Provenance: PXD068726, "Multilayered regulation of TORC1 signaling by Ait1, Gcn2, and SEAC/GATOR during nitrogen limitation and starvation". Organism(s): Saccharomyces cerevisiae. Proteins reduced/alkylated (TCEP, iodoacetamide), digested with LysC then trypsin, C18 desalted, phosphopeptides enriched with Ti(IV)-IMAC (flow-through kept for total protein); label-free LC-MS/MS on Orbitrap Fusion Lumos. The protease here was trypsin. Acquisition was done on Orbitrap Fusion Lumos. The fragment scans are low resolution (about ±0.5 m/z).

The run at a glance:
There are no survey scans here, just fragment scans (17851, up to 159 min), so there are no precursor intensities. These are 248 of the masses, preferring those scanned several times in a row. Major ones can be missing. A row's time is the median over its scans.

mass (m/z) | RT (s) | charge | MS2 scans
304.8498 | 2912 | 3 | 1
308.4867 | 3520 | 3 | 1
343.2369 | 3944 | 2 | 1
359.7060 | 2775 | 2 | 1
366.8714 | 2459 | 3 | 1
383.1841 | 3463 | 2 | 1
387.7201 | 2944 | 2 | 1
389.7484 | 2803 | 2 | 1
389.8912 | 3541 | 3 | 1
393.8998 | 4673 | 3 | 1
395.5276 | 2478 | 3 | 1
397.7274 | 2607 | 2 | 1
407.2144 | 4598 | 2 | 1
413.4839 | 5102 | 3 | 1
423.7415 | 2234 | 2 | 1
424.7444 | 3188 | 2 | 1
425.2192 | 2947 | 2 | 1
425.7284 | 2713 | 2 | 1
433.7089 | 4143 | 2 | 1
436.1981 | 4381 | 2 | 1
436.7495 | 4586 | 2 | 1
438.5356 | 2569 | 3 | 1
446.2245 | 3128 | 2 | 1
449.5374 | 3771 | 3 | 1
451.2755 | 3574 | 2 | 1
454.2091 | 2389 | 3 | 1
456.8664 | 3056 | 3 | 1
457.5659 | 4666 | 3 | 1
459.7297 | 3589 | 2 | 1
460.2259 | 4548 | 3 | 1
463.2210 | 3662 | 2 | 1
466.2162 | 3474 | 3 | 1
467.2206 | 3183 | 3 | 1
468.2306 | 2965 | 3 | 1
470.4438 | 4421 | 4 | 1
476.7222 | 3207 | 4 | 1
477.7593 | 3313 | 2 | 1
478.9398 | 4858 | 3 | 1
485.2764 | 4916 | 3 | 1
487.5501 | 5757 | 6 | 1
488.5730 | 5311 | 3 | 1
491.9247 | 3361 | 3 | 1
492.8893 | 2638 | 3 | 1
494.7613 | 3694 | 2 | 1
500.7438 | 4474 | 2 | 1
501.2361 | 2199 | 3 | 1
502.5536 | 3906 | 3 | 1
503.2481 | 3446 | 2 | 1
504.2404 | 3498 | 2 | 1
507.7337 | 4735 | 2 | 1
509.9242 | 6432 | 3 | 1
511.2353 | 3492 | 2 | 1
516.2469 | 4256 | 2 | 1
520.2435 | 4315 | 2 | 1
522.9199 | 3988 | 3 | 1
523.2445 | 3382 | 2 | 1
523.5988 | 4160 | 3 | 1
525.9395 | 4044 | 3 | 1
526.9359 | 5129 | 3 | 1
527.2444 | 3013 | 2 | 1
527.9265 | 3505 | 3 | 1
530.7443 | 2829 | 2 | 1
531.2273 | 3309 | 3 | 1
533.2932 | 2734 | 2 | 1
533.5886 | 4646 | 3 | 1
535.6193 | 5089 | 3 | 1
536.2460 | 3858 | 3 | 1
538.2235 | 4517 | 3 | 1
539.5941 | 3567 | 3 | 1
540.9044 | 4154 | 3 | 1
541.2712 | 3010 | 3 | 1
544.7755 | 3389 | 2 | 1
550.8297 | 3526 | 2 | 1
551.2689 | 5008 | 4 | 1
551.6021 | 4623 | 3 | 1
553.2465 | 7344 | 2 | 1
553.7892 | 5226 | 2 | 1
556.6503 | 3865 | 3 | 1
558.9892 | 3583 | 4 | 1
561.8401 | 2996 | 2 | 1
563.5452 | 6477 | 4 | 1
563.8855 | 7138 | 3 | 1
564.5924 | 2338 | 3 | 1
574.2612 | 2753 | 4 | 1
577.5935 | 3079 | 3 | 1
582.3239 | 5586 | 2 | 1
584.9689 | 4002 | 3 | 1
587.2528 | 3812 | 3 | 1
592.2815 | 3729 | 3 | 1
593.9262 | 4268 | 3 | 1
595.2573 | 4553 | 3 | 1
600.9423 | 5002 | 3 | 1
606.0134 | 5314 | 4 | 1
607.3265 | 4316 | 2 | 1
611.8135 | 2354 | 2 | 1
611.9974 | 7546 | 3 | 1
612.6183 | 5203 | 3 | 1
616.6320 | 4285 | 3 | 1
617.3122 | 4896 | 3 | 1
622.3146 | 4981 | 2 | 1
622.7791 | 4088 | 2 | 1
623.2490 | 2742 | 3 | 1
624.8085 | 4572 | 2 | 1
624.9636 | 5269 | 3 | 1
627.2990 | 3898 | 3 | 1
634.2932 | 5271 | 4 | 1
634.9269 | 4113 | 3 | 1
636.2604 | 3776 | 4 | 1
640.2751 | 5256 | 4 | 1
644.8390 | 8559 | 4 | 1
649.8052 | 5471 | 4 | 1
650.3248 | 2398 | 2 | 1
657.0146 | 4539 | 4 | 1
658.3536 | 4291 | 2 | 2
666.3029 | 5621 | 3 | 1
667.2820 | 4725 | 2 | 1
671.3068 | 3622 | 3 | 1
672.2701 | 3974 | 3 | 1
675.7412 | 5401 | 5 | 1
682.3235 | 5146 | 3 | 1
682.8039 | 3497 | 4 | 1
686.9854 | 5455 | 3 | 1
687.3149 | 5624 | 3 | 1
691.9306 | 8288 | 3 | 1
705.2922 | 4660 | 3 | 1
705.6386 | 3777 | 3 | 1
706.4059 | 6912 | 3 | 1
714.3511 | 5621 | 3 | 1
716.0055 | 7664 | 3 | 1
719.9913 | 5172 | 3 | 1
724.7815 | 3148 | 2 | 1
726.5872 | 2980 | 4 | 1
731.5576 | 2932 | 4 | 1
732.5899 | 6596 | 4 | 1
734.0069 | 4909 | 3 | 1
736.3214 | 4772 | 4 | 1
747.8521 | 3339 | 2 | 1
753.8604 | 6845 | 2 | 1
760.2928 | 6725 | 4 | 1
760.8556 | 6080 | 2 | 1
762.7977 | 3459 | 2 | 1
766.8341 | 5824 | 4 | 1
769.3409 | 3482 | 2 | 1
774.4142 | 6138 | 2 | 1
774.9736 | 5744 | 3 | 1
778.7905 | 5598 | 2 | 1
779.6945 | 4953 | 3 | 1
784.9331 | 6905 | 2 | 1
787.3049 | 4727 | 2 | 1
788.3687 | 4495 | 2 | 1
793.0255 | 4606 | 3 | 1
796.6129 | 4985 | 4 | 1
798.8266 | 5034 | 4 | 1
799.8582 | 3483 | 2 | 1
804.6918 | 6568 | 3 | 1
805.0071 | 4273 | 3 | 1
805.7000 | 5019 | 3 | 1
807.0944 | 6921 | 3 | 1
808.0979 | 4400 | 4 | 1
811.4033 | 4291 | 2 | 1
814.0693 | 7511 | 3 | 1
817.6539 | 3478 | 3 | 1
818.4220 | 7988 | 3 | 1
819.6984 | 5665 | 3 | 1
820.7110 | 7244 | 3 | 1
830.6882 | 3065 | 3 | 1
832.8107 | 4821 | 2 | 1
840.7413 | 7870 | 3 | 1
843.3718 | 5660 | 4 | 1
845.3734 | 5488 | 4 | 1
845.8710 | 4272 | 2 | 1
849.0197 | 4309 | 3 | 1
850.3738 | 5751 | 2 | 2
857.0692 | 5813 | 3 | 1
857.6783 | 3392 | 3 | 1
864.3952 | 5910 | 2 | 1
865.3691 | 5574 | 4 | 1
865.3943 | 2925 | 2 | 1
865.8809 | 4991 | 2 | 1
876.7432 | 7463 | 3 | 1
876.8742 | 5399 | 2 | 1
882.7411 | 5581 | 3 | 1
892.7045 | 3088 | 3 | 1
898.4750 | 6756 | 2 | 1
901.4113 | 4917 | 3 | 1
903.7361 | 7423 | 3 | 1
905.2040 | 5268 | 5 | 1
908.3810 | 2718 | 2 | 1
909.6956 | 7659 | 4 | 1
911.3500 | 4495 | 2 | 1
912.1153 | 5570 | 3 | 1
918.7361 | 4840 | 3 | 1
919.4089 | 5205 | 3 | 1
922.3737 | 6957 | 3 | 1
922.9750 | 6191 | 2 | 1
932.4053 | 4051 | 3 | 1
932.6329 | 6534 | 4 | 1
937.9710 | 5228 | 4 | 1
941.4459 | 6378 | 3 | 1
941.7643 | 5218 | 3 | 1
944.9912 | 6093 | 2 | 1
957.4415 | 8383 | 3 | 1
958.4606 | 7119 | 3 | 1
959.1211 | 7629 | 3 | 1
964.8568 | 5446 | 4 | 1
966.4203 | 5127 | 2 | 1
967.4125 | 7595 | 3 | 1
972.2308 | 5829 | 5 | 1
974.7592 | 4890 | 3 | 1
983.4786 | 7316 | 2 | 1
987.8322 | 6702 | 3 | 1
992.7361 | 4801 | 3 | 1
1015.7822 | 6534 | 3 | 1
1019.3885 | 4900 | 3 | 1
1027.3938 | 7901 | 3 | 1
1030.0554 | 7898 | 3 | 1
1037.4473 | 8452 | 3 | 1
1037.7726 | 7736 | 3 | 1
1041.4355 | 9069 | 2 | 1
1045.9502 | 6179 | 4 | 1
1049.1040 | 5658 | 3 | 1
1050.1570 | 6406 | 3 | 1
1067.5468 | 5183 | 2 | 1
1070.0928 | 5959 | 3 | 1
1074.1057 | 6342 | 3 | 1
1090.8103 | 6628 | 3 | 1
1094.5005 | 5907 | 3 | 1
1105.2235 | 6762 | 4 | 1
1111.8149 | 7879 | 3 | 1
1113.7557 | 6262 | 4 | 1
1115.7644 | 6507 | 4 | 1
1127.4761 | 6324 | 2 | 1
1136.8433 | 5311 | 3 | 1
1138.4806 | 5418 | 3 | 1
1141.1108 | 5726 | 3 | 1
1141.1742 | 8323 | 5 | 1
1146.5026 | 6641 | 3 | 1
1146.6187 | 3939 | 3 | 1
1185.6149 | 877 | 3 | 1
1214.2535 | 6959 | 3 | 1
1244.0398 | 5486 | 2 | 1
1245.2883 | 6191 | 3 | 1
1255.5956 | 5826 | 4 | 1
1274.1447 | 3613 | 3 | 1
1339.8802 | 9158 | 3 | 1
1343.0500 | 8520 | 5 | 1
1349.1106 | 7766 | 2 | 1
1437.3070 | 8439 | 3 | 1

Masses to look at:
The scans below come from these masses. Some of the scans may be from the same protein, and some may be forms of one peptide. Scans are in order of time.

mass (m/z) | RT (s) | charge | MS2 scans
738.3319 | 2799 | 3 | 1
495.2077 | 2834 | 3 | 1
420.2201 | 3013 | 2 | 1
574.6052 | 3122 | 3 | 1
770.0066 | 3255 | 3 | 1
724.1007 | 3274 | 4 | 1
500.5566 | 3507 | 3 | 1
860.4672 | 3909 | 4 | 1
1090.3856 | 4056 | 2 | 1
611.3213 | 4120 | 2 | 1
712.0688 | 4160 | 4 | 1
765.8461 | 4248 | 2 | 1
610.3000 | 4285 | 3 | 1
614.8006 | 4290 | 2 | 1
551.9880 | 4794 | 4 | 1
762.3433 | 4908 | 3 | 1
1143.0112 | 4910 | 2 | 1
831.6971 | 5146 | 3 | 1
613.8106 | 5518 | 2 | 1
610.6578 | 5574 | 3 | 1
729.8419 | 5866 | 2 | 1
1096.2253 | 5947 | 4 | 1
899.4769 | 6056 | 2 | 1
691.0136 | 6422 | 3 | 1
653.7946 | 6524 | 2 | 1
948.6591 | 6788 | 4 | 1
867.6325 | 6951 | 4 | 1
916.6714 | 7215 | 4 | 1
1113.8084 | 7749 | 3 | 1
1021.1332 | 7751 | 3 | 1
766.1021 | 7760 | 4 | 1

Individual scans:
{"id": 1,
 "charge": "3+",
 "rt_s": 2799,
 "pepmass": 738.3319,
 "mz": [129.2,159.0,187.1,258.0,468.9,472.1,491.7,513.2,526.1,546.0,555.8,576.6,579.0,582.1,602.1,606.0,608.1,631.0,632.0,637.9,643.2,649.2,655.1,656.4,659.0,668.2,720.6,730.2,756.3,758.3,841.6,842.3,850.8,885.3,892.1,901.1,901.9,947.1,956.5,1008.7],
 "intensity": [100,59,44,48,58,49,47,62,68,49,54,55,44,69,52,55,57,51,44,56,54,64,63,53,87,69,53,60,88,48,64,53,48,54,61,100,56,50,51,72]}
Putative IDs:
* VSQTGEKSES(+79.97)TNETEIHEK (long shot)
* VSQTGEKS(+79.97)ESTNETEIHEK (long shot)
* VSQTGEKSEST(+79.97)NETEIHEK (long shot)
* VSQT(+79.97)GEKSESTNETEIHEK (long shot)
Positional isomers that this scan does not fully resolve.
Source protein: Magnesium transporter ALR1 (ALR1, Q08269)
Annotated peaks (best match): 159.0 a(2), 187.1 b(2), 526.1 y(4), 602.1 b(6), 608.1 b(11)++, 655.1 y(5), 730.2 b(7), 756.3 y(6), 885.3 y(7), 901.1 b(16)++ or y(16)-H3PO4++

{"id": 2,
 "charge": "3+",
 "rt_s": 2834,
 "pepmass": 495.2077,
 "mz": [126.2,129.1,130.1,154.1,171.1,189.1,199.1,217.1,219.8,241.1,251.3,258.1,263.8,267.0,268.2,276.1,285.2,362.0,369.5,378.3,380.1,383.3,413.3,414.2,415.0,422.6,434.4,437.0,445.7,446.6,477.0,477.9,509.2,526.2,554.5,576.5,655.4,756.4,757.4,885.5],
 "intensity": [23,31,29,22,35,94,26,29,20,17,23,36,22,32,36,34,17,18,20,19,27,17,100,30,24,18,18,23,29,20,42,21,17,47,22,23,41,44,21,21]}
Putative IDs:
* SES(+79.97)TNETEIHEK (toss-up)
* S(+79.97)ESTNETEIHEK (long shot)
* SEST(+79.97)NETEIHEK (long shot)
Positional isomers that this scan does not fully resolve.
Source protein: Magnesium transporter ALR1 (ALR1, Q08269)
Annotated peaks (best match): 129.1 y(1)-H2O, 189.1 a(2), 199.1 b(2)-H2O, 217.1 b(2), 258.1 y(2)-H2O, 263.8 y(4)++, 276.1 y(2), 413.3 y(3), 414.2 y(3) 13C, 434.4 y(7)-H2O++, 509.2 y(4)-NH3, 526.2 y(4), 655.4 y(5), 756.4 y(6), 757.4 y(6) 13C, 885.5 y(7)

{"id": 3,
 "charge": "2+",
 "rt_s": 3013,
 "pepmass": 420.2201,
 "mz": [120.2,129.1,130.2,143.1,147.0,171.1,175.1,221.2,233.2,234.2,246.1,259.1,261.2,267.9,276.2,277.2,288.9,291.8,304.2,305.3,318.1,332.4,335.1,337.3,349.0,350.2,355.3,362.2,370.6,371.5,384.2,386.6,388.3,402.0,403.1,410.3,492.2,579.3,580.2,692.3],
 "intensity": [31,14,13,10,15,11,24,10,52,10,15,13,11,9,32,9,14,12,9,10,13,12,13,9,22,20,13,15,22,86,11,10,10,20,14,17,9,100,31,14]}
Putative IDs:
* FISSETR (very likely)
Source protein: Ubiquitin-activating enzyme E1 1 (UBA1, P22515)
Annotated peaks: 175.1 y(1), 233.2 a(2), 259.1 y(2)-NH3, 261.2 b(2), 276.2 y(2), 492.2 y(4), 579.3 y(5), 580.2 y(5) 13C, 692.3 y(6)

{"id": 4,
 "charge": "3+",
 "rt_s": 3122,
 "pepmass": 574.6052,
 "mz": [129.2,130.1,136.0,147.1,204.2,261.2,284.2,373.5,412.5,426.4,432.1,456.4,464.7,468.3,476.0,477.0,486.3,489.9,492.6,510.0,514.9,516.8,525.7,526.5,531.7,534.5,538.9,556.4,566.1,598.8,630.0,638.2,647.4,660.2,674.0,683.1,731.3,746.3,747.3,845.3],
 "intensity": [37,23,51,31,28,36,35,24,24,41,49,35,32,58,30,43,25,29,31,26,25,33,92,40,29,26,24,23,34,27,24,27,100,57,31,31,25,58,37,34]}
Putative IDs:
* IRS(+79.97)EPTLNASSSDHK (near certain)
Source protein: Transcriptional activator of sulfur metabolism MET4 (MET4, P32389)
Annotated peaks: 147.1 y(1), 284.2 y(2), 486.3 y(4), 531.7 b(9)++, 566.1 b(4), 660.2 y(6), 731.3 y(7), 746.3 b(6)-H2O, 747.3 b(6)-H2O 13C, 845.3 y(8)

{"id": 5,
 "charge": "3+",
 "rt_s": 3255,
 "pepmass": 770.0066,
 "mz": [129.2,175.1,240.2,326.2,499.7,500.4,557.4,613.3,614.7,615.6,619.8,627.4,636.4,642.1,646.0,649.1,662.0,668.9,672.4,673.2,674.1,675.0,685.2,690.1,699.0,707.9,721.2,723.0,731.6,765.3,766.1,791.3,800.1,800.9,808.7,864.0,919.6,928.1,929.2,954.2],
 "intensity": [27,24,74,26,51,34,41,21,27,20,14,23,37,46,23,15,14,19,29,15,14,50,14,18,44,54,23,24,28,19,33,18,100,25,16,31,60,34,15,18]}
Putative IDs:
* S(+79.97)TSQKS(+79.97)DADDDTLERKPVR (toss-up)
* ST(+79.97)SQKS(+79.97)DADDDTLERKPVR (long shot)
* STS(+79.97)QKS(+79.97)DADDDTLERKPVR (long shot)
* S(+79.97)TS(+79.97)QKSDADDDTLERKPVR (long shot)
Positional isomers that this scan does not fully resolve.
Source protein: Magnesium transporter ALR1 (ALR1, Q08269)
Annotated peaks (best match): 175.1 y(1), 557.4 y(9)++, 614.7 y(10)++, 672.4 y(11)++, 707.9 y(12)++, 765.3 y(13)++, 800.1 y(14)-H3PO4++, 864.0 y(15)-H3PO4++, 928.1 y(16)-H3PO4++

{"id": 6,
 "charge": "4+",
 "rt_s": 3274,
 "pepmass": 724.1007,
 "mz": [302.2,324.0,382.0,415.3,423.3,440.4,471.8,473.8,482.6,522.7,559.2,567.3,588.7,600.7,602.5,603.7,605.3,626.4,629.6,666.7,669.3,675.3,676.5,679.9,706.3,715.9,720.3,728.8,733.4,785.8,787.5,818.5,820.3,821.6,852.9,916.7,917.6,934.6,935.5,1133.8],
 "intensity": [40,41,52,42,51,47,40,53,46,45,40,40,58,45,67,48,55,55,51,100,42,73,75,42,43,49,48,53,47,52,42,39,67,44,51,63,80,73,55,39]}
Putative IDs:
* T(+79.97)THTPNRSSPLSNVTSAQNSSSQQRK (long shot)
* TTHT(+79.97)PNRSSPLSNVTSAQNSSSQQRK (long shot)
* TTHTPNRSS(+79.97)PLSNVTSAQNSSSQQRK (long shot)
* TT(+79.97)HTPNRSSPLSNVTSAQNSSSQQRK (long shot)
Positional isomers that this scan does not fully resolve.
Source protein: Transcriptional activator of sulfur metabolism MET4 (MET4, P32389)
Annotated peaks (best match): 423.3 b(4)-H3PO4, 559.2 y(4), 733.4 y(6), 820.3 y(7), 916.7 y(17)++ or b(17)++, 934.6 y(8), 935.5 y(8) 13C, 1133.8 y(10)

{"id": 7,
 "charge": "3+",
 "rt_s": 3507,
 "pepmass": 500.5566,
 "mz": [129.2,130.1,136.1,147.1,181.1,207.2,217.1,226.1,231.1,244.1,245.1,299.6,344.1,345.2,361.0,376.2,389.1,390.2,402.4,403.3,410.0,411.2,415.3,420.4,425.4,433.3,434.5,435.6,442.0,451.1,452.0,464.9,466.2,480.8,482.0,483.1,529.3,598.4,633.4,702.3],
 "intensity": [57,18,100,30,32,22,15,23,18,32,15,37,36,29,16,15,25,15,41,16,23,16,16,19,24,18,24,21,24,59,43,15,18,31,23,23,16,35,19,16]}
Putative IDs:
* ENYQFSS(+79.97)STTKK (long shot)
* ENYQFSSS(+79.97)TTKK (long shot)
* ENYQFS(+79.97)SSTTKK (long shot)
* ENYQFSSST(+79.97)TKK (long shot)
Positional isomers that this scan does not fully resolve.
Source protein: High-affinity methionine permease (MUP1, P50276)
Annotated peaks (best match): 129.2 y(1)-H2O, 136.1 Y immonium, 147.1 y(1), 226.1 b(2)-H2O, 244.1 b(2), 376.2 y(3), 389.1 b(3)-H2O, 410.0 y(7)++, 434.5 y(8)-H3PO4++, 633.4 y(6)-H3PO4

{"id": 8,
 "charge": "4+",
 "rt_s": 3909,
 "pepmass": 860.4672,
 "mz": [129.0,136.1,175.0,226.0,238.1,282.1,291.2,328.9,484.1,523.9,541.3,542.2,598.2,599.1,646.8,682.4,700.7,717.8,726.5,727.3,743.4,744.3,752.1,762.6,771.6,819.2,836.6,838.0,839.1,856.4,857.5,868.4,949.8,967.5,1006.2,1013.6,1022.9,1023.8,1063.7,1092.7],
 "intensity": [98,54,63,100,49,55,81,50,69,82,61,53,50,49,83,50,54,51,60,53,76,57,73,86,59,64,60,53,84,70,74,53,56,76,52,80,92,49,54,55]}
Putative IDs: no confident match

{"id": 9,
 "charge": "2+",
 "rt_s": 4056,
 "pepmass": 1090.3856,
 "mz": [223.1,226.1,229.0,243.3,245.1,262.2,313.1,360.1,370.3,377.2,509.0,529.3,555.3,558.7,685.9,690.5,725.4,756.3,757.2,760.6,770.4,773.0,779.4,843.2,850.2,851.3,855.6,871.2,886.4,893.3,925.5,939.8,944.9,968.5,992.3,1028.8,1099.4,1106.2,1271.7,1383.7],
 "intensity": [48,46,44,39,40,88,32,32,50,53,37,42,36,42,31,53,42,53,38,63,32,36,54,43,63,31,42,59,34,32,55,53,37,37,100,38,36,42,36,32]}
Putative IDs: no confident match

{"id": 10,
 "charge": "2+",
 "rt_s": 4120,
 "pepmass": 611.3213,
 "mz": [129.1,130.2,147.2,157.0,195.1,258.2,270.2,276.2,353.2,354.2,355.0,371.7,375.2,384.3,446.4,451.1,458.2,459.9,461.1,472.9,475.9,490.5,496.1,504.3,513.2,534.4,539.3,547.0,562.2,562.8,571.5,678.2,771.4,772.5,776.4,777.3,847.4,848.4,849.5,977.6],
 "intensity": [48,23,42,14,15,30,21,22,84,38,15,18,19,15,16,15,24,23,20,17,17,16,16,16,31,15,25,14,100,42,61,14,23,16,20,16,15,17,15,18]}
Putative IDs:
* RLT(+79.97)PVEAVEK (near certain)
Source protein: GTPase-activating protein GYP6 (GYP6, P32806)
Annotated peaks: 129.1 a(1), 147.2 y(1), 258.2 y(2)-H2O, 270.2 b(2), 276.2 y(2), 353.2 b(3)-H3PO4, 375.2 y(3), 446.4 y(4), 451.1 b(3), 562.2 precursor-H3PO4++, 771.4 y(7), 776.4 b(6), 847.4 b(7), 848.4 b(8)-H3PO4, 977.6 b(9)-H3PO4

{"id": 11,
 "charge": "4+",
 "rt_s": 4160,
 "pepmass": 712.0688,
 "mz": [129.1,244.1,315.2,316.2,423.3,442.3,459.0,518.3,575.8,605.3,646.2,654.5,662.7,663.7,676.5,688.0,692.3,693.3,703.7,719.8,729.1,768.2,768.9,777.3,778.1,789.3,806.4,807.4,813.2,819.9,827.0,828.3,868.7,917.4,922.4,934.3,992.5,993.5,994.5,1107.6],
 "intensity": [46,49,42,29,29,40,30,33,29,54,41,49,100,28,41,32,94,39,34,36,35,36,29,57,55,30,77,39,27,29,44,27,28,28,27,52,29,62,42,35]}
Putative IDs:
* TTHT(+79.97)PNRSS(+79.97)PLSNVTSAQNSSSQQR (toss-up)
* TTHT(+79.97)PNRS(+79.97)SPLSNVTSAQNSSSQQR (long shot)
* T(+79.97)THTPNRSS(+79.97)PLSNVTSAQNSSSQQR (long shot)
* TT(+79.97)HTPNRSS(+79.97)PLSNVTSAQNSSSQQR (long shot)
Positional isomers that this scan does not fully resolve.
Source protein: Transcriptional activator of sulfur metabolism MET4 (MET4, P32389), if the peptide is right
Annotated peaks (best match): 423.3 b(4)-H3PO4, 518.3 y(4), 605.3 y(5), 688.0 precursor-H3PO4++++, 692.3 y(6), 693.3 y(6) 13C, 703.7 y(13)++, 777.3 b(13)++, 789.3 y(7)-NH3, 806.4 y(7), 807.4 y(7) 13C, 827.0 b(14)++, 828.3 b(15)-H3PO4++, 868.7 b(15)-H2O++ or b(15)-NH3++, 917.4 y(8)-NH3, 934.3 y(8)

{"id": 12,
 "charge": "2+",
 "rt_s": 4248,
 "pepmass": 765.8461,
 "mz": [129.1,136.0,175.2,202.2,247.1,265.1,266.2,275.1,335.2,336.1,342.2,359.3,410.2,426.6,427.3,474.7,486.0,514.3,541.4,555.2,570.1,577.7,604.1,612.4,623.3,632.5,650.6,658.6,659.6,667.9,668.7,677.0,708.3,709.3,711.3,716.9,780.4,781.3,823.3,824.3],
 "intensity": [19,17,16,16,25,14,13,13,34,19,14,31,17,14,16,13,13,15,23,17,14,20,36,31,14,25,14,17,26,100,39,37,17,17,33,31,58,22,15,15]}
Putative IDs:
* AGPSNKS(+79.97)VAS(+79.97)LPSR (likely)
* AGPS(+79.97)NKSVAS(+79.97)LPSR (long shot)
* AGPSNKS(+79.97)VASLPS(+79.97)R (long shot)
Positional isomers that this scan does not fully resolve.
Source protein: Magnesium transporter ALR1 (ALR1, Q08269)
Annotated peaks (best match): 129.1 b(2), 175.2 y(1), 342.2 y(3)-NH3, 359.3 y(3), 410.2 b(5)-NH3, 427.3 b(5), 541.4 y(5)-H3PO4, 555.2 b(6), 612.4 y(6)-H3PO4, 711.3 y(7)-H3PO4, 716.9 precursor-H3PO4++

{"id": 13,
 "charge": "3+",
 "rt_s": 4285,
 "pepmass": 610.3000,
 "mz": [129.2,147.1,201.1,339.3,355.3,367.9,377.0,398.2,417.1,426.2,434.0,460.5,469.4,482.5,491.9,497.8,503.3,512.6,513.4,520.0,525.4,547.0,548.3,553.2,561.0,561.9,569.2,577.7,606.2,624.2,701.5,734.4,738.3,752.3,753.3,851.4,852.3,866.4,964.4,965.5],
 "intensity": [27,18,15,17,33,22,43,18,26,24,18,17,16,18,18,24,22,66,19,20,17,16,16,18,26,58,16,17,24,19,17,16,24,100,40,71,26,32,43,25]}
Putative IDs:
* RAS(+79.97)NDNLLIPGENAHK (near certain)
Source protein: Serine/threonine-protein phosphatase PPQ (PPQ1, P32945)
Annotated peaks: 129.2 a(1) or y(1)-H2O, 147.1 y(1), 355.3 y(3), 377.0 y(7)++ or b(7)-H3PO4++, 426.2 b(7)++, 434.0 b(8)-H3PO4++, 469.4 y(4), 561.9 b(15)+++, 577.7 precursor-H3PO4+++, 606.2 b(5)-H2O, 624.2 b(5), 734.4 y(7)-H2O, 738.3 b(6), 752.3 y(7), 753.3 y(7) 13C, 851.4 b(7), 852.3 b(7) 13C, 866.4 b(8)-H3PO4, 964.4 b(8), 965.5 b(8) 13C

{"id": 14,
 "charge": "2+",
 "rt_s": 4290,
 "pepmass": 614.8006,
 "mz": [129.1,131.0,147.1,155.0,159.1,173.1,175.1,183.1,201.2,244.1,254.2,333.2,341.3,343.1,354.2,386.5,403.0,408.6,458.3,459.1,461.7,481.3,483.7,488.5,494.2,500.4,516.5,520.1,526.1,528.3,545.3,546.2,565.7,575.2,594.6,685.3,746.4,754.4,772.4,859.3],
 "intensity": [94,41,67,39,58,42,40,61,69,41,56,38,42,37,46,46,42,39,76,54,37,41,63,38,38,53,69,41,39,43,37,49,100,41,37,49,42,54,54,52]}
Putative IDs:
* LSASSS(+79.97)ASPITK (toss-up)
* LSASS(+79.97)SASPITK (long shot)
* LSASSSAS(+79.97)PITK (long shot)
Positional isomers that this scan does not fully resolve.
Source protein: Magnesium transporter ALR1 (ALR1, Q08269)
Annotated peaks (best match): 129.1 y(1)-H2O, 147.1 y(1), 173.1 a(2), 183.1 b(2)-H2O, 201.2 b(2), 244.1 a(3), 254.2 b(3)-H2O, 341.3 b(4)-H2O, 458.3 y(4), 545.3 y(5), 565.7 precursor-H3PO4++, 685.3 y(7)-H3PO4, 772.4 y(8)-H3PO4

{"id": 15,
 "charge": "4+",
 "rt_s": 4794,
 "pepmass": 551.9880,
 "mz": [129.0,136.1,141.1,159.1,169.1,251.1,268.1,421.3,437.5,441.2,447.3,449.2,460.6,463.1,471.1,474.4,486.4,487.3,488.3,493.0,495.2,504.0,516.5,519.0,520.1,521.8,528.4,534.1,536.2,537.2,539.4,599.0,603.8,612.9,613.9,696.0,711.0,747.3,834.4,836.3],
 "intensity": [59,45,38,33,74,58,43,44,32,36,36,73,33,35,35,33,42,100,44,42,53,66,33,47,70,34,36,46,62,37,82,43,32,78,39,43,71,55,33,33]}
Putative IDs:
* DDDTNHHIEFITAC(+57.02)SNC(+57.02)R (very likely)
Source protein: Ubiquitin-activating enzyme E1 1 (UBA1, P22515)
Annotated peaks: 447.3 b(4), 449.2 y(3), 536.2 y(4), 539.4 b(9)++, 612.9 b(10)++, 696.0 y(5)

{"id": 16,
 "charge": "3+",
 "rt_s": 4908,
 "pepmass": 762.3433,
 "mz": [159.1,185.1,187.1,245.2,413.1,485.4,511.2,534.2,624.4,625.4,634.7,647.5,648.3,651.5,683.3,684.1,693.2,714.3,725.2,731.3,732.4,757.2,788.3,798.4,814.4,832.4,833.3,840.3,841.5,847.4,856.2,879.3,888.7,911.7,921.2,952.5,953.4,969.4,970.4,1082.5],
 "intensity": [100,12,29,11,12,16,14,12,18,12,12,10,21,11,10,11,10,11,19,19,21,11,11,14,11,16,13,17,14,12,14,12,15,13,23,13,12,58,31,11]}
Putative IDs:
* SANHTLTDELTTATT(+79.97)NTNGDK (long shot)
* SANHTLTDELTT(+79.97)ATTNTNGDK (long shot)
* SANHTLTDELT(+79.97)TATTNTNGDK (long shot)
* SANHTLTDELTTAT(+79.97)TNTNGDK (long shot)
Positional isomers that this scan does not fully resolve.
Source protein: GTP-binding protein RHO5 (RHO5, P53879)
Annotated peaks (best match): 159.1 b(2), 245.2 a(3) or y(2)-NH3, 485.4 b(9)++, 511.2 b(5), 534.2 y(5), 624.4 b(6), 648.3 y(6), 714.3 y(13)-H2O++, 731.3 y(7)-H3PO4, 832.4 y(8)-H3PO4, 840.3 b(8), 969.4 b(9), 970.4 b(9) 13C, 1082.5 b(10)

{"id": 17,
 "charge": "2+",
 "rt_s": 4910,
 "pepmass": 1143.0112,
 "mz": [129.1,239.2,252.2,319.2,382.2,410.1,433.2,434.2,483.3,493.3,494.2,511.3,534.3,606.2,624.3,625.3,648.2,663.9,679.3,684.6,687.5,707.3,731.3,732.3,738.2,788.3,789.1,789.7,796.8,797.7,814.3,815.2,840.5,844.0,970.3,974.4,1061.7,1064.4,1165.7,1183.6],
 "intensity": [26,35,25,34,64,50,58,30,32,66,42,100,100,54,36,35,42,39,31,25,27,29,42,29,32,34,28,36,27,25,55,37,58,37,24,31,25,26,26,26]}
Putative IDs:
* SANHTLTDELTTAT(+79.97)TNTNGDK (long shot)
* SANHTLTDELTTATT(+79.97)NTNGDK (long shot)
* SANHTLTDELTT(+79.97)ATTNTNGDK (long shot)
* SANHTLT(+79.97)DELTTATTNTNGDK (long shot)
Positional isomers that this scan does not fully resolve.
Source protein: GTP-binding protein RHO5 (RHO5, P53879)
Annotated peaks (best match): 129.1 y(1)-H2O, 319.2 y(3), 382.2 a(4), 410.1 b(4), 433.2 y(4), 483.3 a(5), 493.3 b(5)-H2O, 511.3 b(5), 534.3 y(5), 606.2 b(6)-H2O, 624.3 b(6), 648.2 y(6), 707.3 b(7)-H2O, 840.5 b(8), 1064.4 b(10)-H2O, 1165.7 b(11)-H2O, 1183.6 b(11)

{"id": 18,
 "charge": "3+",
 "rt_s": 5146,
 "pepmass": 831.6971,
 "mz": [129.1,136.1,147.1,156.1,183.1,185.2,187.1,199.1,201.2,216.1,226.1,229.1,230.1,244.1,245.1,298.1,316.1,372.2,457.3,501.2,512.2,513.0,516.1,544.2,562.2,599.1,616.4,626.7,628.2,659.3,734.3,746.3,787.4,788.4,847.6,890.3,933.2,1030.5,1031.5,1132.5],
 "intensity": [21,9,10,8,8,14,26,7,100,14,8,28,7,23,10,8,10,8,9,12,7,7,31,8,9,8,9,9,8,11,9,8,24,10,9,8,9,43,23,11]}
Putative IDs:
* DISANTTTSFDET(+79.97)PSTEDEKPK (long shot)
* DISANTTTS(+79.97)FDETPSTEDEKPK (long shot)
* DISANT(+79.97)TTSFDETPSTEDEKPK (long shot)
* DISANTT(+79.97)TSFDETPSTEDEKPK (long shot)
Positional isomers that this scan does not fully resolve.
Source protein: Uncharacterized protein YPR148C (YPR148C, Q06523), if the peptide is right
Annotated peaks (best match): 129.1 y(1)-H2O, 147.1 y(1), 201.2 a(2), 226.1 y(2)-H2O, 229.1 b(2), 244.1 y(2), 298.1 b(3)-H2O, 316.1 b(3), 372.2 y(3), 501.2 b(5) or y(4), 516.1 y(9)++, 616.4 y(5), 787.4 b(8)-NH3 or y(21)-H2O+++, 890.3 b(17)-H3PO4++, 1030.5 y(9), 1031.5 y(9) 13C

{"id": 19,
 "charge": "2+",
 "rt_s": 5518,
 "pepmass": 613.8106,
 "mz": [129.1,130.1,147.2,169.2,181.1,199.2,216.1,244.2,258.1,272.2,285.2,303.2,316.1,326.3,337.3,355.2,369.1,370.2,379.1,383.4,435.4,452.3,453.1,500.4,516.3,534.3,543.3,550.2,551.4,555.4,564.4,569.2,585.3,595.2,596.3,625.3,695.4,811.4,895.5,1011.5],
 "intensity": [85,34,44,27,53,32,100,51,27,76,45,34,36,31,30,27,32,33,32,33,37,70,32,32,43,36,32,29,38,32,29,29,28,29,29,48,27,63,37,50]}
Putative IDs:
* SQSLSVLST(+79.97)PK (likely)
* SQSLSVLS(+79.97)TPK (long shot)
Positional isomers that this scan does not fully resolve.
Source protein: Protein GDS1 (GDS1, P41913)
Annotated peaks (best match): 129.1 y(1)-H2O, 147.2 y(1), 216.1 b(2), 244.2 y(2), 285.2 b(3)-H2O, 303.2 b(3), 585.3 b(6)-NH3, 625.3 y(5), 811.4 y(7), 1011.5 y(9)

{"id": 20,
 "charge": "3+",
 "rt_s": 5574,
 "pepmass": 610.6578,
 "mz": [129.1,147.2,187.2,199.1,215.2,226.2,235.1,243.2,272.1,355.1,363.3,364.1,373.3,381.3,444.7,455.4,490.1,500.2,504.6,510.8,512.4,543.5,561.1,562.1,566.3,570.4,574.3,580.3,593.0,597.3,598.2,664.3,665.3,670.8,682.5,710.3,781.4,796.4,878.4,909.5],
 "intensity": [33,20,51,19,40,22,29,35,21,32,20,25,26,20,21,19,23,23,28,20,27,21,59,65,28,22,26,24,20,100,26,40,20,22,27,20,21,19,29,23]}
Putative IDs:
* KSSLVS(+79.97)PVLEIPHESK (toss-up)
* KSS(+79.97)LVSPVLEIPHESK (long shot)
* KS(+79.97)SLVSPVLEIPHESK (long shot)
Positional isomers that this scan does not fully resolve.
Source protein: Magnesium transporter ALR1 (ALR1, Q08269)
Annotated peaks (best match): 129.1 y(1)-H2O, 147.2 y(1), 199.1 b(2)-NH3, 363.3 y(3), 490.1 b(13)+++, 500.2 y(4), 561.1 b(10)++, 562.1 b(15)+++, 580.3 y(5)-NH3, 597.3 y(5), 598.2 y(5) 13C, 664.3 b(6)-H2O, 665.3 b(6)-H2O 13C, 682.5 b(6), 710.3 y(6), 878.4 b(8)

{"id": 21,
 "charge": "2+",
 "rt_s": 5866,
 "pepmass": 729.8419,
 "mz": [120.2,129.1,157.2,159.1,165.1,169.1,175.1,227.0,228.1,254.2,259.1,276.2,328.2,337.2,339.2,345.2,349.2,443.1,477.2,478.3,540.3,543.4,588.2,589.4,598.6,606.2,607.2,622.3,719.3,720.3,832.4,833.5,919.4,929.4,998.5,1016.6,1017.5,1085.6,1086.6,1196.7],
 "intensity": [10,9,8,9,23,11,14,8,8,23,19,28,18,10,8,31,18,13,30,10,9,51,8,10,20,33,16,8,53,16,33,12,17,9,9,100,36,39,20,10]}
Putative IDs:
* FQS(+79.97)PSLLEQSSR (near certain)
Source protein: Chromatin structure-remodeling complex subunit RSC1 (RSC1, P53236)
Annotated peaks: 157.2 y(1)-H2O, 175.1 y(1), 259.1 b(2)-NH3, 276.2 b(2), 345.2 b(3)-H3PO4, 349.2 y(3), 443.1 b(3), 477.2 y(4), 478.3 y(4) 13C, 540.3 b(4), 543.4 y(10)-H3PO4++, 588.2 y(5)-H2O, 606.2 y(5), 607.2 y(5) 13C, 719.3 y(6), 720.3 y(6) 13C, 832.4 y(7), 833.5 y(7) 13C, 919.4 y(8), 998.5 y(9)-H2O, 1016.6 y(9), 1017.5 y(9) 13C, 1085.6 y(10)-H3PO4, 1086.6 y(10)-H3PO4 13C

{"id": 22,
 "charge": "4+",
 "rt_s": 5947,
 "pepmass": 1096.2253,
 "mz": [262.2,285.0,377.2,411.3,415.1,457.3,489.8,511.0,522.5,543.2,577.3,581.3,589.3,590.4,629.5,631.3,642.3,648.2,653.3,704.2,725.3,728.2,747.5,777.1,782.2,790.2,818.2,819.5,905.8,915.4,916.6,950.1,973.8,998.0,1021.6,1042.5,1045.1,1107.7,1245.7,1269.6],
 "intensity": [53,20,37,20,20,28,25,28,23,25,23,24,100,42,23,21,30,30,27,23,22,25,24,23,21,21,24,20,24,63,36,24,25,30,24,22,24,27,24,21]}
Putative IDs:
* SNNNFAVPNC(+57.02)STNSNSSQQQLTTPSDDLNSNEPNDPDDSR isolated at M+1 (likely)
Source protein: Serine/threonine-protein phosphatase PPQ (PPQ1, P32945), if the peptide is right
Annotated peaks: 262.2 y(2), 377.2 y(3), 577.3 b(5), 589.3 y(5), 590.4 y(5) 13C, 631.3 b(6)-NH3, 648.2 b(6), 704.2 y(6), 747.5 b(7), 818.2 y(7), 915.4 y(8), 1045.1 y(19)++, 1245.7 y(11)

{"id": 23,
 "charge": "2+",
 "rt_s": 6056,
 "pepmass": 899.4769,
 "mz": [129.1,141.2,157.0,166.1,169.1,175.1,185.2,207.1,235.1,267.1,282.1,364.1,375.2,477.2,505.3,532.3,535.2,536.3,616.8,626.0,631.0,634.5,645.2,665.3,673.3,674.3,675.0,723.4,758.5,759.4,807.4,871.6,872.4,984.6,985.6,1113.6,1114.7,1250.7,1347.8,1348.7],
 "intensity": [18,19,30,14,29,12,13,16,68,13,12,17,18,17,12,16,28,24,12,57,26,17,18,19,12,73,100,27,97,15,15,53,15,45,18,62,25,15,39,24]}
Putative IDs:
* AIPAPHEILTS(+79.97)NVVTR (toss-up)
* AIPAPHEILT(+79.97)SNVVTR (toss-up)
* AIPAPHEILTSNVVT(+79.97)R (long shot)
Positional isomers that this scan does not fully resolve.
Source protein: Serine/threonine-protein kinase KIN28 (KIN28, P06242)
Annotated peaks (best match): 157.0 a(2) or y(1)-H2O, 175.1 y(1), 185.2 b(2), 282.1 b(3), 375.2 y(3), 626.0 y(11)-H3PO4++, 675.0 y(11)++, 723.4 y(12)++, 758.5 y(7)-H3PO4 or y(14)-H3PO4++, 807.4 y(14)++, 871.6 y(8)-H3PO4, 872.4 y(8)-H3PO4 13C, 984.6 y(9)-H3PO4, 985.6 y(9)-H3PO4 13C, 1113.6 y(10)-H3PO4, 1114.7 y(10)-H3PO4 13C, 1250.7 y(11)-H3PO4, 1347.8 y(12)-H3PO4

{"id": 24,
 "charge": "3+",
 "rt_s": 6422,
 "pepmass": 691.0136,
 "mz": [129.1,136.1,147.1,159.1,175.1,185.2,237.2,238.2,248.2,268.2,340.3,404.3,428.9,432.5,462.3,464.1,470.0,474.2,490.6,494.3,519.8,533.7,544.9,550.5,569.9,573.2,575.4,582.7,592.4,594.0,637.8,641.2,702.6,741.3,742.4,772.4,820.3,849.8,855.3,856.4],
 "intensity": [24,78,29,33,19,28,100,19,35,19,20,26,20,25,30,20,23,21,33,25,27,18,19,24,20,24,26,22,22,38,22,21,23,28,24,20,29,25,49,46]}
Putative IDs:
* T(+79.97)YSTTSAHSSINPAVLLTK (long shot)
* TYS(+79.97)TTSAHSSINPAVLLTK (long shot)
* TY(+79.97)STTSAHSSINPAVLLTK (long shot)
* TYSTTSAHS(+79.97)SINPAVLLTK (long shot)
Positional isomers that this scan does not fully resolve.
Source protein: Magnesium transporter ALR1 (ALR1, Q08269), if the peptide is right
Annotated peaks (best match): 129.1 y(1)-H2O, 136.1 Y immonium, 147.1 y(1), 248.2 y(2), 474.2 y(4), 573.2 y(5), 741.3 y(7), 820.3 y(16)++, 855.3 y(8)

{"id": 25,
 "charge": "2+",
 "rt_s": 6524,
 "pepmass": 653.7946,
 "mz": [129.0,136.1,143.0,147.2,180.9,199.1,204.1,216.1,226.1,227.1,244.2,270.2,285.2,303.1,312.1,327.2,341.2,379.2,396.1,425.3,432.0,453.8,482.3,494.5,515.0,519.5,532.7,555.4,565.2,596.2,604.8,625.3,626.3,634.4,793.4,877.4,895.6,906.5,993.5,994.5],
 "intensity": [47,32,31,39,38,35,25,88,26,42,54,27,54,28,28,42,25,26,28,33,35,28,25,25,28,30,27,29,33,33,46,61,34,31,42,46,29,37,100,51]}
Putative IDs:
* SQSLS(+79.97)VLST(+79.97)PK (very likely)
Source protein: Protein GDS1 (GDS1, P41913)
Annotated peaks: 147.2 y(1), 199.1 b(2)-NH3, 216.1 b(2), 244.2 y(2), 285.2 b(3)-H2O, 303.1 b(3), 327.2 y(3)-H3PO4, 425.3 y(3), 453.8 y(8)-H3PO4++, 604.8 precursor-H3PO4++, 625.3 y(5), 793.4 y(7)-H3PO4, 906.5 y(8)-H3PO4, 993.5 y(9)-H3PO4, 994.5 y(9)-H3PO4 13C

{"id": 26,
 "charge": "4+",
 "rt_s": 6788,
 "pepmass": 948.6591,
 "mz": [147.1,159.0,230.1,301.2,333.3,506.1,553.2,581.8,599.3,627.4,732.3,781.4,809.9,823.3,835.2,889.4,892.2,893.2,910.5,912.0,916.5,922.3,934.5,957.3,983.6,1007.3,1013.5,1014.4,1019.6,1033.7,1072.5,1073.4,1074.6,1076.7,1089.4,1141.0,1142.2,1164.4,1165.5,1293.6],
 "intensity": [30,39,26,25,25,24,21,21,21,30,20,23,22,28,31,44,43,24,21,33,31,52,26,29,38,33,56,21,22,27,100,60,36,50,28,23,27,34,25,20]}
Putative IDs:
* AADRNVTNDDINNESVS(+79.97)IDDFLEDDKEDNDTGR (toss-up)
* AADRNVTNDDINNES(+79.97)VSIDDFLEDDKEDNDTGR (long shot)
Positional isomers that this scan does not fully resolve.
Source protein: Conserved oligomeric Golgi complex subunit 8 (COG8, Q04632)
Annotated peaks (best match): 230.1 a(3), 333.3 y(3), 599.3 a(6), 627.4 b(6), 835.2 y(14)++, 934.5 y(8), 957.3 b(9), 983.6 y(17)-H3PO4++, 1013.5 b(19)-H3PO4++, 1072.5 b(10), 1073.4 b(10) 13C, 1076.7 y(19)-H3PO4++, 1141.0 y(20)-H3PO4++, 1164.4 y(10), 1165.5 y(10) 13C, 1293.6 y(11)

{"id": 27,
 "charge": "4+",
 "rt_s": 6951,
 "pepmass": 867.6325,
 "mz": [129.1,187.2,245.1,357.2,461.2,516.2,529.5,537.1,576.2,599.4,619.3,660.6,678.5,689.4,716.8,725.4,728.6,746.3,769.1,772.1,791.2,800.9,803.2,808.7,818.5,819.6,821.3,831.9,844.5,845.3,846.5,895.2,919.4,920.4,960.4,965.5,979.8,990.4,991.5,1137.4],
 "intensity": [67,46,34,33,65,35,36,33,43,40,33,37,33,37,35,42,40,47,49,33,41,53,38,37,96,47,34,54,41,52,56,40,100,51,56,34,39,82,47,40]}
Putative IDs:
* KEVSNSTVDADNGAS(+79.97)DFEAGQQFATELDQGEK (very likely)
Source protein: High-affinity methionine permease (MUP1, P50276)
Annotated peaks: 357.2 b(3), 461.2 y(4), 516.2 b(10)++, 576.2 y(5), 689.4 y(6), 746.3 b(7), 845.3 b(8), 919.4 y(8), 920.4 y(8) 13C, 960.4 b(9), 990.4 y(9), 991.5 y(9) 13C, 1137.4 y(10)

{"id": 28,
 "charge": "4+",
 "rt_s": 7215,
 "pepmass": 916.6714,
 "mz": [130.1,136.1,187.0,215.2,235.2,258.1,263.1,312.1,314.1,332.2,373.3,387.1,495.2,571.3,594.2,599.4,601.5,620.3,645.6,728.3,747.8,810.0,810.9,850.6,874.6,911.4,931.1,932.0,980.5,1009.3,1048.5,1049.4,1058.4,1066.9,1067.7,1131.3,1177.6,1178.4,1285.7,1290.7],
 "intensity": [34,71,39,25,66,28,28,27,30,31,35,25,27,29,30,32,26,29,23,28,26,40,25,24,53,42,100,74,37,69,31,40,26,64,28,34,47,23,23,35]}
Putative IDs:
* VYDDTIGDVDT(+79.97)QEDGVIETNIIEHYKSEQEK isolated at M+1 (likely)
* VYDDT(+79.97)IGDVDTQEDGVIETNIIEHYKSEQEK isolated at M+1 (long shot)
Positional isomers that this scan does not fully resolve.
Source protein: High-affinity methionine permease (MUP1, P50276)
Annotated peaks (best match): 130.1 y(1)-NH3, 136.1 Y immonium, 235.2 a(2), 258.1 y(2)-H2O, 263.1 b(2), 387.1 y(3)-NH3, 594.2 b(5), 620.3 y(5), 810.0 y(13)++, 874.6 y(14)++, 911.4 y(7), 931.1 y(15)++, 980.5 y(16)++, 1009.3 y(17)++, 1048.5 y(8), 1066.9 y(18)++, 1131.3 y(19)++, 1177.6 y(9), 1178.4 y(9) 13C, 1285.7 y(21)++, 1290.7 y(10)

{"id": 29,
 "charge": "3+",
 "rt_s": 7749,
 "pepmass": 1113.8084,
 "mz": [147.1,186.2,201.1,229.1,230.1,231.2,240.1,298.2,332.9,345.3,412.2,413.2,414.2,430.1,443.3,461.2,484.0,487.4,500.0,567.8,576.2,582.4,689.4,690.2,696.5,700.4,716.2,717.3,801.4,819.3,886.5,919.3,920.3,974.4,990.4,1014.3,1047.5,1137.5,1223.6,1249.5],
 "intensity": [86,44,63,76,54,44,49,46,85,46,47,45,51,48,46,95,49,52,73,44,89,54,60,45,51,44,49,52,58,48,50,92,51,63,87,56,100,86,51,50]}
Relative to scan 27, this peptide measures about 128.10 Da lighter. Recurring here: scan 27's y(4), y(5), y(6), y(8), y(9) and y(10). Shifted by that mass: that scan's b(3) to 229.1 (b(2) here), b(8) to 717.3 (b(7) here).
Putative IDs:
* EVSNSTVDADNGAS(+79.97)DFEAGQQFATELDQGEK (likely)
* EVS(+79.97)NSTVDADNGASDFEAGQQFATELDQGEK (long shot)
* EVSNST(+79.97)VDADNGASDFEAGQQFATELDQGEK (long shot)
Positional isomers that this scan does not fully resolve.
Source protein: High-affinity methionine permease (MUP1, P50276)
Annotated peaks (best match): 147.1 y(1), 201.1 a(2), 229.1 b(2), 345.3 y(6)++, 430.1 b(4), 461.2 y(4), 576.2 y(5), 689.4 y(6), 717.3 b(7), 919.3 y(8), 920.3 y(8) 13C, 990.4 y(9), 1137.5 y(10)

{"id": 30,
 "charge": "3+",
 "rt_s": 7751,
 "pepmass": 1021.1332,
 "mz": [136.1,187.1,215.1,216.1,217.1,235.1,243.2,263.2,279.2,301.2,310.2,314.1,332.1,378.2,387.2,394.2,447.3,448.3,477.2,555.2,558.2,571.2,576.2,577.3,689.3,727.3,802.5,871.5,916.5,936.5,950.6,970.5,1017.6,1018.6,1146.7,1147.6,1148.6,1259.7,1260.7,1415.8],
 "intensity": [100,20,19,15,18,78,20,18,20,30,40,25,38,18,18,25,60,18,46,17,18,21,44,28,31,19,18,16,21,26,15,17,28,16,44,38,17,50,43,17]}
Putative IDs:
* VYDDTIGDVDT(+79.97)QEDGVIETNIIEHYK (likely)
* VYDDT(+79.97)IGDVDTQEDGVIETNIIEHYK (long shot)
Positional isomers that this scan does not fully resolve.
Source protein: High-affinity methionine permease (MUP1, P50276)
Annotated peaks (best match): 136.1 Y immonium, 235.1 a(2), 263.2 b(2), 310.2 y(2), 378.2 b(3), 447.3 y(3), 448.3 y(3) 13C, 558.2 y(4)-H2O, 576.2 y(4), 689.3 y(5), 802.5 y(6), 916.5 y(7), 1017.6 y(8), 1018.6 y(8) 13C, 1146.7 y(9), 1147.6 y(9) 13C, 1259.7 y(10), 1260.7 y(10) 13C, 1415.8 y(12)

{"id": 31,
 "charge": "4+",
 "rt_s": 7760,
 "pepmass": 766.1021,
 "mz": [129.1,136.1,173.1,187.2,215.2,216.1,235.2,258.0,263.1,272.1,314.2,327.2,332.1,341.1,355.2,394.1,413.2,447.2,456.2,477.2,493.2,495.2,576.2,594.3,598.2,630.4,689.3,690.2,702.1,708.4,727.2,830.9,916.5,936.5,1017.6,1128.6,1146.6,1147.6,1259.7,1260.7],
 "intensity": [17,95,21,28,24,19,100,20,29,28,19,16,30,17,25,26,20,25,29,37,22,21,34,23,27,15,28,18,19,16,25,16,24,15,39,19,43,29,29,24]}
Putative IDs:
* VYDDTIGDVDT(+79.97)QEDGVIETNIIEHYK (likely)
* VYDDT(+79.97)IGDVDTQEDGVIETNIIEHYK (long shot)
Positional isomers that this scan does not fully resolve.
Source protein: High-affinity methionine permease (MUP1, P50276)
Annotated peaks (best match): 129.1 y(1)-H2O, 136.1 Y immonium, 235.2 a(2), 263.1 b(2), 447.2 y(3), 493.2 b(4), 576.2 y(4), 594.3 b(5), 630.4 y(10)++, 689.3 y(5) or b(6)-H2O, 708.4 y(12)++, 916.5 y(7), 1017.6 y(8), 1128.6 y(9)-H2O, 1146.6 y(9), 1147.6 y(9) 13C, 1259.7 y(10), 1260.7 y(10) 13C

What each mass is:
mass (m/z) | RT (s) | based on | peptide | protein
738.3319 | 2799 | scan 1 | VSQTGEKSES(+79.97)TNETEIHEK (site uncertain) | ALR1
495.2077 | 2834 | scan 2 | SES(+79.97)TNETEIHEK (site uncertain) | ALR1
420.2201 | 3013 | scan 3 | FISSETR | UBA1
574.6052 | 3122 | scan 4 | IRS(+79.97)EPTLNASSSDHK | MET4
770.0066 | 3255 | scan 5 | S(+79.97)TSQKS(+79.97)DADDDTLERKPVR (site uncertain) | ALR1
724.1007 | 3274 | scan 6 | T(+79.97)THTPNRSSPLSNVTSAQNSSSQQRK (site uncertain) | MET4
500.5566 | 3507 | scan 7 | ENYQFSS(+79.97)STTKK (site uncertain) | MUP1
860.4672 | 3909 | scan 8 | unknown | -
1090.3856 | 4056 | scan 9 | unknown | -
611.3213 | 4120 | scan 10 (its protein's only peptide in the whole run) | RLT(+79.97)PVEAVEK | GYP6 (rests on one peptide)
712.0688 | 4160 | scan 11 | TTHT(+79.97)PNRSS(+79.97)PLSNVTSAQNSSSQQR (only a guess) | MET4, if the peptide is right
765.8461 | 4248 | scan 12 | AGPSNKS(+79.97)VAS(+79.97)LPSR (site uncertain) | ALR1
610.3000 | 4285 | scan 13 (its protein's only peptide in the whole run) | RAS(+79.97)NDNLLIPGENAHK | PPQ1 (rests on one peptide)
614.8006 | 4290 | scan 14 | LSASSS(+79.97)ASPITK (site uncertain) | ALR1
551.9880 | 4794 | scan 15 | DDDTNHHIEFITAC(+57.02)SNC(+57.02)R | UBA1
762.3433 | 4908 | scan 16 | SANHTLTDELTTATT(+79.97)NTNGDK (site uncertain) | RHO5
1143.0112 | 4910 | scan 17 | SANHTLTDELTTAT(+79.97)TNTNGDK (site uncertain) | RHO5
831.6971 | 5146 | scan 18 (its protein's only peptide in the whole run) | DISANTTTSFDET(+79.97)PSTEDEKPK (only a guess) | YPR148C, if the peptide is right (rests on one peptide)
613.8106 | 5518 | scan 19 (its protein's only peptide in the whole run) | SQSLSVLST(+79.97)PK (site uncertain) | GDS1 (rests on one peptide)
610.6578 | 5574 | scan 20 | KSSLVS(+79.97)PVLEIPHESK (site uncertain) | ALR1
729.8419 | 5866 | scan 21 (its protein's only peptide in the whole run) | FQS(+79.97)PSLLEQSSR | RSC1 (rests on one peptide)
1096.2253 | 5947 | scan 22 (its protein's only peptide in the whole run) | SNNNFAVPNC(+57.02)STNSNSSQQQLTTPSDDLNSNEPNDPDDSR isolated at M+1 (uncertain) | PPQ1, if the peptide is right (rests on one peptide)
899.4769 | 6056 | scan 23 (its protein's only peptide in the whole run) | AIPAPHEILTS(+79.97)NVVTR (site uncertain) | KIN28 (rests on one peptide)
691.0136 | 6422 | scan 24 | T(+79.97)YSTTSAHSSINPAVLLTK (only a guess) | ALR1, if the peptide is right
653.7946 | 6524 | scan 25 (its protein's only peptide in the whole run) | SQSLS(+79.97)VLST(+79.97)PK | GDS1 (rests on one peptide)
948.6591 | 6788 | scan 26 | AADRNVTNDDINNESVS(+79.97)IDDFLEDDKEDNDTGR (site uncertain) | COG8
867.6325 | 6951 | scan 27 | KEVSNSTVDADNGAS(+79.97)DFEAGQQFATELDQGEK | MUP1
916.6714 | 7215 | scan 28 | VYDDTIGDVDT(+79.97)QEDGVIETNIIEHYKSEQEK isolated at M+1 (site uncertain) | MUP1
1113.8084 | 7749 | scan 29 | EVSNSTVDADNGAS(+79.97)DFEAGQQFATELDQGEK (site uncertain) | MUP1
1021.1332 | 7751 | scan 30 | VYDDTIGDVDT(+79.97)QEDGVIETNIIEHYK (site uncertain) | MUP1
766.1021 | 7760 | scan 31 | VYDDTIGDVDT(+79.97)QEDGVIETNIIEHYK (site uncertain) | MUP1

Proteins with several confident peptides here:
- Scans 1, 2, 5, 12, 14 and 20: 6 peptides of Magnesium transporter ALR1 (ALR1, Q08269). These scans cover residues 169-180, 183-198, 231-249, 348-366 and 841-854 of its 859 residues. Scan 24 may belong here too.
- Scans 3 and 15: 2 peptides of Ubiquitin-activating enzyme E1 1 (UBA1, P22515). These scans cover residues 151-157 and 824-841 of its 1024 residues.
- Scans 4 and 6: 2 peptides of Transcriptional activator of sulfur metabolism MET4 (MET4, P32389). These scans cover residues 299-324 and 526-540 of its 672 residues. Scan 11 may belong here too.
- Scans 7, 27, 28, 29, 30 and 31: 5 peptides of High-affinity methionine permease (MUP1, P50276). These scans cover residues 17-59 and 542-572 of its 574 residues.